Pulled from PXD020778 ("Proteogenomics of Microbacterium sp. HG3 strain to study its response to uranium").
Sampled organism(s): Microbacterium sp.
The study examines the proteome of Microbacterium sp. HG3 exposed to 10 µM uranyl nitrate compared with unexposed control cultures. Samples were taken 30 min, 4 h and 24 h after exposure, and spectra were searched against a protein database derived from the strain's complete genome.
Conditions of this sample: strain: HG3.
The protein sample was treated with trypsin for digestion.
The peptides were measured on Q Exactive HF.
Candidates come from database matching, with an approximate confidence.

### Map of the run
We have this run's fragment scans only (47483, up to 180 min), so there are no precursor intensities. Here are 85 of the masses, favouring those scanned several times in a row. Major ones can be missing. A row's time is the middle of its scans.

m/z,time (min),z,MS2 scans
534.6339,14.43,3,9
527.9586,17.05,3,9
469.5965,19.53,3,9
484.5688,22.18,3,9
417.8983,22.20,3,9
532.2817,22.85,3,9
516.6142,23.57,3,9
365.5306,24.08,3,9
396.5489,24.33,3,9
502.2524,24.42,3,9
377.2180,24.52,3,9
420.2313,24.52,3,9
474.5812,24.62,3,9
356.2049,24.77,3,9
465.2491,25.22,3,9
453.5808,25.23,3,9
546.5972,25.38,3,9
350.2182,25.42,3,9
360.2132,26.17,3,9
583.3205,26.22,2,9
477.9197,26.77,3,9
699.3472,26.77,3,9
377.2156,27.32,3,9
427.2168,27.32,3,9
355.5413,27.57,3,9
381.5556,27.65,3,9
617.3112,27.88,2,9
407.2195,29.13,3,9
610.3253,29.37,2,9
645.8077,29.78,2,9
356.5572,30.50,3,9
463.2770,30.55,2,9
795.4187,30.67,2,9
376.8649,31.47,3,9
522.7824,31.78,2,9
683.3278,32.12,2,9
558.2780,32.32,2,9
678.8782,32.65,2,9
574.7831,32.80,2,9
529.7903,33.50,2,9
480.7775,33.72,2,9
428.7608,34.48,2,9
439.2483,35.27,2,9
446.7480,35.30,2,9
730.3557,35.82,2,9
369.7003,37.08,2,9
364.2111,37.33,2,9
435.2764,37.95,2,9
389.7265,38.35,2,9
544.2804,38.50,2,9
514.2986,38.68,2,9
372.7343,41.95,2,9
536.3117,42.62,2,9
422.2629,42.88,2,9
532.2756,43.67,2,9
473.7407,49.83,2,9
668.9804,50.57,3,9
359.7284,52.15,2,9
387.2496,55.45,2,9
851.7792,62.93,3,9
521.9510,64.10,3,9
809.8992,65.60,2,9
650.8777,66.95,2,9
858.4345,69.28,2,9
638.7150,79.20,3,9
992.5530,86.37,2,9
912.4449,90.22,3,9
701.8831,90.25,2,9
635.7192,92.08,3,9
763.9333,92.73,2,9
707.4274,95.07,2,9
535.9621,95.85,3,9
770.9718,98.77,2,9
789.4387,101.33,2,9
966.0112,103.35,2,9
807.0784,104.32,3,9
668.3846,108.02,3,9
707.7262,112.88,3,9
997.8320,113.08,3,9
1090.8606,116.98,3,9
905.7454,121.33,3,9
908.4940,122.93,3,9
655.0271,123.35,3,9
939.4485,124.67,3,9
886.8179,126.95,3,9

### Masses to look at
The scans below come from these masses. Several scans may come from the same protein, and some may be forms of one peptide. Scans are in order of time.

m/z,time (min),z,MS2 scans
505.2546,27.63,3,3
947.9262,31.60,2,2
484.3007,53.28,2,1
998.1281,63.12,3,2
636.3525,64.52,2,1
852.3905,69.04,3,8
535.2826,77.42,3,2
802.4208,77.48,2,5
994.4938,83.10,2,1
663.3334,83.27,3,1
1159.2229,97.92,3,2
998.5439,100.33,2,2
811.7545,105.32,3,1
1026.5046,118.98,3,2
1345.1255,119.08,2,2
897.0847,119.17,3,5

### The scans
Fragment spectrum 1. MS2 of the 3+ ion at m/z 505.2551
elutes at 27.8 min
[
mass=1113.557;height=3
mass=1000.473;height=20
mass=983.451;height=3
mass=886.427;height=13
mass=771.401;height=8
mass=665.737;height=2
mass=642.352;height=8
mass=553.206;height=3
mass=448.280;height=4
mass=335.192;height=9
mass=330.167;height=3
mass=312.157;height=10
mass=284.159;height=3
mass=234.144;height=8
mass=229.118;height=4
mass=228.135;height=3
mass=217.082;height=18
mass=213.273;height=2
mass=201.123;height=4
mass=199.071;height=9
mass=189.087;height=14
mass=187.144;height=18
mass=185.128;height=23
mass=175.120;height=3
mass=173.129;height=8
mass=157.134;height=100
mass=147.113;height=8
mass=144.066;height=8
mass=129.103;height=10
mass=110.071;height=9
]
Possible peptides:
  ALDTLNDEGHLTSK (confidence 0.99)
Peak annotations:
imm. H 110.071
y1-H2O 129.103
y1 147.113
a2 157.134
b2 185.128
TS internal 189.087
DT-H2O internal 199.071
LD-CO internal 201.123
DT internal 217.082
LN internal 228.135
LD internal 229.118
y2 234.144
LDT-H2O internal 312.157
LDT internal 330.167
y3 335.192
y4 448.280
y6 642.352
y7 771.401
y8 886.427
y9-NH3 983.451
y9 1000.473
y10 1113.557

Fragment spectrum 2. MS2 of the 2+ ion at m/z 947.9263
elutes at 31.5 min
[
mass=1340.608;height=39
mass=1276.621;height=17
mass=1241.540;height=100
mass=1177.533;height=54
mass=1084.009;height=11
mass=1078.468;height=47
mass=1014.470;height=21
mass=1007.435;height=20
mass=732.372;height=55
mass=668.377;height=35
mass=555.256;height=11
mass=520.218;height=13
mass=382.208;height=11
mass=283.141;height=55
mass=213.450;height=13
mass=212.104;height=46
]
Possible peptides:
  ASNPNAVYAC[Carbamidomethyl]DPVM[Oxidation]GNAK (confidence 0.90)
Peak annotations:
NP internal 212.104
PNA internal 283.141
PNAV internal 382.208
b6 555.256
y7-CH4SO 668.377
y7 732.372
y9 1007.435
y10-CH4SO 1014.470
y10 1078.468
y11-CH4SO 1177.533
y11 1241.540
y12 1340.608

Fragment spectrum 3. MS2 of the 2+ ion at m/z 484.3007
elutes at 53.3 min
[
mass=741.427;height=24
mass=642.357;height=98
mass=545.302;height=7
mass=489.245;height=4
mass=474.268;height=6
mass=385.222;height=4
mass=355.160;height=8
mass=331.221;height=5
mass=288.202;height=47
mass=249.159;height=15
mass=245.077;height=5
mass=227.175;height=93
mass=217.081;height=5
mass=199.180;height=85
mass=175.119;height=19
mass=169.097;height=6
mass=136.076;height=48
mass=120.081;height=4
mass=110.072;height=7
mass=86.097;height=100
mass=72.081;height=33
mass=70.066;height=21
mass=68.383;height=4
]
Possible peptides:
  LIVEQPLR (confidence 0.95)
Peak annotations:
imm. P 70.066
imm. V 72.081
imm. L/I 86.097
y1 175.119
a2 199.180
b2 227.175
y2 288.202
EQP internal 355.160
y5 642.357
y6 741.427

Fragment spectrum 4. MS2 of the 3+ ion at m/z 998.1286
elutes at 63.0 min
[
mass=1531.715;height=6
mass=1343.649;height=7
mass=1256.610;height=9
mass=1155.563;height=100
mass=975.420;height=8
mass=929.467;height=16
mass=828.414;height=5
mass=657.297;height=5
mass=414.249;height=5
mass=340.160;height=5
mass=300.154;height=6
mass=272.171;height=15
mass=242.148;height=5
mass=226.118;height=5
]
Possible peptides:
  ADIQDTTETPQNFSTSTPETDAVEAAPR (confidence 0.90)
Peak annotations:
PQ internal 226.118
IQ internal 242.148
y2 272.171
b3 300.154
PQN internal 340.160
y4 414.249
y8 828.414
y9 929.467
b9 975.420
y11 1155.563
y12 1256.610
y13 1343.649
y15 1531.715

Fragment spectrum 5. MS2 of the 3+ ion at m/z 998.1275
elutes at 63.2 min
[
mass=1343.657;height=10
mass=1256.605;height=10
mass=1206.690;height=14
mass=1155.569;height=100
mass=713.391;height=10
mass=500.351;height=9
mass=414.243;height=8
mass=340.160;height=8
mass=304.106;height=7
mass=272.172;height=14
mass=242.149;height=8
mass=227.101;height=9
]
Same precursor as scan 4 and at about the same time. Shared peaks include that scan's y2, y4, y11, y12 and y13.
Possible peptides:
  ADIQDTTETPQNFSTSTPETDAVEAAPR (confidence 0.60)
Peak annotations:
PE internal 227.101
IQ internal 242.149
y2 272.172
PQN internal 340.160
y4 414.243
y7 713.391
y11 1155.569
y12 1256.605
y13 1343.657

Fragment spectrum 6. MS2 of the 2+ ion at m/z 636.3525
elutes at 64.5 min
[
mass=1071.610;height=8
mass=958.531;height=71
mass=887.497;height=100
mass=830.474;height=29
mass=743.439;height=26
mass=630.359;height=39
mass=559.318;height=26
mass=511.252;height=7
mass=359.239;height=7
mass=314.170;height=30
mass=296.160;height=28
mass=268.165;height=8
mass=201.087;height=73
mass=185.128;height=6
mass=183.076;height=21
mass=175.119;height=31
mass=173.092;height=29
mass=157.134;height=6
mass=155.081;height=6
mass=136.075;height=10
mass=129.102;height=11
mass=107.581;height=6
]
Possible peptides:
  EALAGSLAAEALR (confidence 0.99)
Peak annotations:
AL-CO internal 157.134
a2 173.092
y1 175.119
b2-H2O 183.076
AL internal 185.128
b2 201.087
b3-H2O 296.160
b3 314.170
y3 359.239
b6-H2O 511.252
y5 559.318
y6 630.359
y7 743.439
y8 830.474
y9 887.497
y10 958.531
y11 1071.610

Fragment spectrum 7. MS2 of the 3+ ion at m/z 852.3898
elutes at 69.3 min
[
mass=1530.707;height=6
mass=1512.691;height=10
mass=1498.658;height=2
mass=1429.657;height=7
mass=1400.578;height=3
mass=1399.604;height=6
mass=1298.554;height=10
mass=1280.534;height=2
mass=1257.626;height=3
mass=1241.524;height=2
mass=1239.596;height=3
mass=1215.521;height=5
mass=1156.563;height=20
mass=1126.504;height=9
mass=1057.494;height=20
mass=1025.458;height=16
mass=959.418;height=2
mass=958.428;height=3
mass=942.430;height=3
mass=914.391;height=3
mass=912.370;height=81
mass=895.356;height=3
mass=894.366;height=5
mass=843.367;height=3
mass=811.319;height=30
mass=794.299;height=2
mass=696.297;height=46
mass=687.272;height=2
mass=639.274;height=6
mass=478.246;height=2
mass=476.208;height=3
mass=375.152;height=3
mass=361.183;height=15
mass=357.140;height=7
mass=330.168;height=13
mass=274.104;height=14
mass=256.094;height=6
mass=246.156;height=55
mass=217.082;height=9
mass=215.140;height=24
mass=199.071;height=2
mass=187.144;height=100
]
Possible peptides:
  TLDATFDHGVVTGDTITDGYDDAR (confidence 0.99)
Peak annotations:
a2 187.144
DT-H2O internal 199.071
b2 215.140
DT internal 217.082
y2 246.156
TGD-H2O internal 256.094
TGD internal 274.104
b3 330.168
y3 361.183
TGDT internal 375.152
y4 476.208
y5 639.274
y6 696.297
y7-NH3 794.299
y7 811.319
y8-H2O 894.366
y8-NH3 895.356
y8 912.370
b9 958.428
y9 1025.458
b10 1057.494
y10 1126.504
b11 1156.563
b12-H2O 1239.596
y11 1241.524
b12 1257.626
y12-H2O 1280.534
y12 1298.554
y13 1399.604
b14 1429.657
y14 1498.658
b15-H2O 1512.691
b15 1530.707

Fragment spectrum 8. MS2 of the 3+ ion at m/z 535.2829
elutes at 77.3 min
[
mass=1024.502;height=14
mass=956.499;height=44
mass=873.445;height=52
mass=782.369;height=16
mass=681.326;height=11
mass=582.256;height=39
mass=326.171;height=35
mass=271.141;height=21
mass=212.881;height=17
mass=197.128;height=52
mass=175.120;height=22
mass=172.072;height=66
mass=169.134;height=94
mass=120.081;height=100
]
Possible peptides:
  GNVIPVEITVYEDR (confidence 0.99)
Peak annotations:
b2 172.072
y1 175.120
b3 271.141
PVE internal 326.171
y4 582.256
y5 681.326
y6 782.369
y8 1024.502

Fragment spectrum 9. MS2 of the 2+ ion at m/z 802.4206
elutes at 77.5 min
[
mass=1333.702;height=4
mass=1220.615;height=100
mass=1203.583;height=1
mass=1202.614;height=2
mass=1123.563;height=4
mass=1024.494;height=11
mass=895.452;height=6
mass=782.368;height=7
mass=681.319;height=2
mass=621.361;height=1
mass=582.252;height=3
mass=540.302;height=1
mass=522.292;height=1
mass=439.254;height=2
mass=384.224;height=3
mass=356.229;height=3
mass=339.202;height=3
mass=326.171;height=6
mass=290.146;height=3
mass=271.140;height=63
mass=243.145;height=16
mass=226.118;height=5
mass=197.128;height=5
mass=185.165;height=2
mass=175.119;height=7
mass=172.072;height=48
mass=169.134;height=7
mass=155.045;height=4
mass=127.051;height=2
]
The same neutral mass as scan 8, in a different charge state and at about the same time. Recurring here: that scan's b2, b3, y1, y4, y5, y6 and y8.
Possible peptides:
  GNVIPVEITVYEDR (confidence 0.99)
Peak annotations:
b2-NH3 155.045
PV-CO internal 169.134
b2 172.072
y1 175.119
PV internal 197.128
a3 243.145
b3 271.140
y2 290.146
PVE internal 326.171
a4 356.229
b4 384.224
IPVE internal 439.254
PVEIT internal 540.302
y4 582.252
y5 681.319
y6 782.368
y7 895.452
y8 1024.494
y9 1123.563
y10-H2O 1202.614
y10-NH3 1203.583
y10 1220.615
y11 1333.702

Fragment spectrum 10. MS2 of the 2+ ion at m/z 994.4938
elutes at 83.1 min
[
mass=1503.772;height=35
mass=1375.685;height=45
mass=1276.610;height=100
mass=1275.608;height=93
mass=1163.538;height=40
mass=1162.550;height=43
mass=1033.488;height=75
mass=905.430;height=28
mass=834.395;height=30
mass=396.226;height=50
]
Possible peptides:
  VSMPAGAVLEGAASSIDAEGR (confidence 0.90)
Peak annotations:
PAGAV internal 396.226
y8 834.395
y9 905.430
y11 1033.488
y13 1275.608
y13 M+1 1276.610

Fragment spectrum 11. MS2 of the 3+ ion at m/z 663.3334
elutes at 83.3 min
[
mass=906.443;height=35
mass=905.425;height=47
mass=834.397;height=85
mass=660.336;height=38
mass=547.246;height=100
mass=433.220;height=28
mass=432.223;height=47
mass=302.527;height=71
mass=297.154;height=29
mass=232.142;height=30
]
Possible peptides:
  VSMPAGAVLEGAASSIDAEGR (confidence 0.90)
Peak annotations:
y2 232.142
PAGA internal 297.154
y4 432.223
y5 547.246
y6 660.336
y8 834.397
y9 905.425

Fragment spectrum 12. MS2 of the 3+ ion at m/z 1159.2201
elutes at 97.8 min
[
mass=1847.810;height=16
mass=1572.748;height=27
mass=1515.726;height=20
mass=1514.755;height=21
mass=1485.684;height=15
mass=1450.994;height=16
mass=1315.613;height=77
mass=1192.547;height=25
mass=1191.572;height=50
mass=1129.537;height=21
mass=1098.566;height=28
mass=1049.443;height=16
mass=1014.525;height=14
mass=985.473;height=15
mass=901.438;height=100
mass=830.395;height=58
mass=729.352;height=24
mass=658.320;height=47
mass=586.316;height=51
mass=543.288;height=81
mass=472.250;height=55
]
Possible peptides:
  VKDIDGEDLLWETPEYSGLGEDIATADAPAER (confidence 0.90)
Peak annotations:
y4 472.250
y5 543.288
y6 658.320
y7 729.352
y8 830.395
y9 901.438
b9 985.473
y10 1014.525
b10 1098.566
y11 1129.537
y13 1315.613
y16 1572.748
y18-NH3 1847.810

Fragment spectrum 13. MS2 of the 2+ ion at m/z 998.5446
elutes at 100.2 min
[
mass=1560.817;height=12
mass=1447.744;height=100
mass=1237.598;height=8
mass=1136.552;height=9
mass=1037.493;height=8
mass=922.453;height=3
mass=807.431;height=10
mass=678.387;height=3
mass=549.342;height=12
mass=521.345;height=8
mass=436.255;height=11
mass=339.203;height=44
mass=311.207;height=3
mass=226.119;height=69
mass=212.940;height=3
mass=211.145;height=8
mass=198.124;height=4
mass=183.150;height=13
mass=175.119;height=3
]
Possible peptides: no confident match

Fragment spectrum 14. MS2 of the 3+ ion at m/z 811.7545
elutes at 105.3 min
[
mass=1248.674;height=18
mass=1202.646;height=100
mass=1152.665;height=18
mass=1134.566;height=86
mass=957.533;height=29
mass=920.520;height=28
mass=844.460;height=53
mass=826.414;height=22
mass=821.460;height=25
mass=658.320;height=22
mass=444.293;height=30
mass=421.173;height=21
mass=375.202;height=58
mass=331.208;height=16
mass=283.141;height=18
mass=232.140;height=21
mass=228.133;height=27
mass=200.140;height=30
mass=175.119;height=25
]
Possible peptides:
  QVFPDAPAISASGSFIDEGVLVGR at M+1 (confidence 0.90)
Peak annotations:
y1 175.119
a2 200.140
b2 228.133
y2 232.140
y3 331.208
b3 375.202
y4 444.293
b6 658.320
b8 826.414
y8 844.460
y9 957.533
y12 1248.674

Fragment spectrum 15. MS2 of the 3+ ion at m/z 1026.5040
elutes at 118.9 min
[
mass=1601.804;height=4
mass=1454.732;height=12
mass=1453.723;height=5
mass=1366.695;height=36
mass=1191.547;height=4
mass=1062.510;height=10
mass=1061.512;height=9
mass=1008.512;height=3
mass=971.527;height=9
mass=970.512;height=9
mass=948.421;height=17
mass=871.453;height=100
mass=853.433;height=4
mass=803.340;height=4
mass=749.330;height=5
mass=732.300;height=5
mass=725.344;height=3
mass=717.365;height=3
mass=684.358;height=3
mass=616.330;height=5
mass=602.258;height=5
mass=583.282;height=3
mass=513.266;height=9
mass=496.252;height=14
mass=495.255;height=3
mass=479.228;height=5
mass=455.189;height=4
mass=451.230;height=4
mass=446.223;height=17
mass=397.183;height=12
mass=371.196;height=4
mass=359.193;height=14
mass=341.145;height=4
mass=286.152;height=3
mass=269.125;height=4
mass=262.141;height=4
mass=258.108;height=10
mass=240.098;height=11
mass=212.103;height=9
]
Possible peptides: unassigned

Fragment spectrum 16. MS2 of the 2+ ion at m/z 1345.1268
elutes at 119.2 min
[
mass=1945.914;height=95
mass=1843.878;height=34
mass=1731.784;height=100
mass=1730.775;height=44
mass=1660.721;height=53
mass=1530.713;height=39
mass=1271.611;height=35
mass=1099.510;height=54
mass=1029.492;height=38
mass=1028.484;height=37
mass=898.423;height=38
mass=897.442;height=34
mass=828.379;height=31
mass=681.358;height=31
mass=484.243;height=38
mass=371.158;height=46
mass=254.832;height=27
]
Possible peptides:
  EGTTIDGATLAEC[Carbamidomethyl]VTAAMTDTAGFSAK (confidence 0.90)
Peak annotations:
b4-H2O 371.158
b5-H2O 484.243
y7 681.358
b9-H2O 828.379
y9 897.442
y10 1028.484
y10 M+1 1029.492
y13 1271.611
y15 1530.713
y18 1843.878

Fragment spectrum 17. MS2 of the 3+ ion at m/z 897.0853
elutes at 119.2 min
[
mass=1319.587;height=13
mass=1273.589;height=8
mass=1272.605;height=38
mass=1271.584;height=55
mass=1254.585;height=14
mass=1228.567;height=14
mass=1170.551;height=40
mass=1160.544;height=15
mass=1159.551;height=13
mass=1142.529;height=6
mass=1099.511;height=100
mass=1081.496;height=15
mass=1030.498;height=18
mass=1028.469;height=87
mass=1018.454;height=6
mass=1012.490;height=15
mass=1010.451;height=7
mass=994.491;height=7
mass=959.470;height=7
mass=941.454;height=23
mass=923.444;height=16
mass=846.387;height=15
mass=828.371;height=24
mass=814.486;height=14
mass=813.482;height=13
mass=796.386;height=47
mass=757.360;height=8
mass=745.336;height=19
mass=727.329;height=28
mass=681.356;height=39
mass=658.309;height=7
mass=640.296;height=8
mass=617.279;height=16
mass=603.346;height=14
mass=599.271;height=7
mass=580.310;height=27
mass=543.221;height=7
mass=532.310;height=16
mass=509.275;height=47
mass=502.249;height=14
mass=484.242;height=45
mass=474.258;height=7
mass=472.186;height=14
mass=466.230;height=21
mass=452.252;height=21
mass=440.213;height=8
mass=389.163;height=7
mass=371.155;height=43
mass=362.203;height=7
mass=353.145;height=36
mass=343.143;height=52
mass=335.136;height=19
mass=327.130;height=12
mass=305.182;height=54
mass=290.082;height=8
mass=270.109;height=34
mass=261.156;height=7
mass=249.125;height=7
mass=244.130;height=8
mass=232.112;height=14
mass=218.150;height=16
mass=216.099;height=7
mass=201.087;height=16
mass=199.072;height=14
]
The same neutral mass as scan 16, at another charge and at about the same time. Shared peaks include that scan's y7, y10 and y13.
Possible peptides:
  EGTTIDGATLAEC[Carbamidomethyl]VTAAMTDTAGFSAK (confidence 0.99)
Peak annotations:
AE internal 201.087
y2 218.150
TAA internal 244.130
b3-H2O 270.109
EC[Carbamidomethyl] internal 290.082
y3 305.182
b4-H2O 371.155
b4 389.163
y9-H2O²⁺ 440.213
y4 452.252
a5 474.258
b5-H2O 484.242
b5 502.249
y5 509.275
y6 580.310
b6-H2O 599.271
b6 617.279
y7 681.356
b8-H2O 727.329
b8 745.336
y8 796.386
b9-H2O 828.371
b9 846.387
b10-H2O 941.454
b10 959.470
y10-H2O 1010.451
b11-H2O 1012.490
y10 1028.469
b11 1030.498
y11-H2O 1081.496
y11 1099.511
y23-NH3²⁺ 1142.529
b12 1159.551
b12 M+1 1160.544
y12 1170.551
y13-NH3 1254.585
y13 1271.584
b13 1319.587

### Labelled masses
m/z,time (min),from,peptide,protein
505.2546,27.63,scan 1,ALDTLNDEGHLTSK,-
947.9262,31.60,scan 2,ASNPNAVYAC[Carbamidomethyl]DPVM[Oxidation]GNAK,-
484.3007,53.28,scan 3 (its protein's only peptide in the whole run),LIVEQPLR,UDP-glucuronate decarboxylase (A0A4Y3QNZ0) (rests on one peptide)
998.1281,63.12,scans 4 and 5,ADIQDTTETPQNFSTSTPETDAVEAAPR,-
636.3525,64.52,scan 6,EALAGSLAAEALR,-
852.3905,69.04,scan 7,TLDATFDHGVVTGDTITDGYDDAR,-
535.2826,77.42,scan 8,GNVIPVEITVYEDR,rplK
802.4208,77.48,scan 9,GNVIPVEITVYEDR,rplK
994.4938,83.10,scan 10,VSMPAGAVLEGAASSIDAEGR,-
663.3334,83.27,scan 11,VSMPAGAVLEGAASSIDAEGR,-
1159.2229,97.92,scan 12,VKDIDGEDLLWETPEYSGLGEDIATADAPAER,-
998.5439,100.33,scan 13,unknown,-
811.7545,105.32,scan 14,QVFPDAPAISASGSFIDEGVLVGR at M+1,-
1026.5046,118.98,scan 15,unknown,-
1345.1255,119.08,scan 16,EGTTIDGATLAEC[Carbamidomethyl]VTAAMTDTAGFSAK,-
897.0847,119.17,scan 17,EGTTIDGATLAEC[Carbamidomethyl]VTAAMTDTAGFSAK,-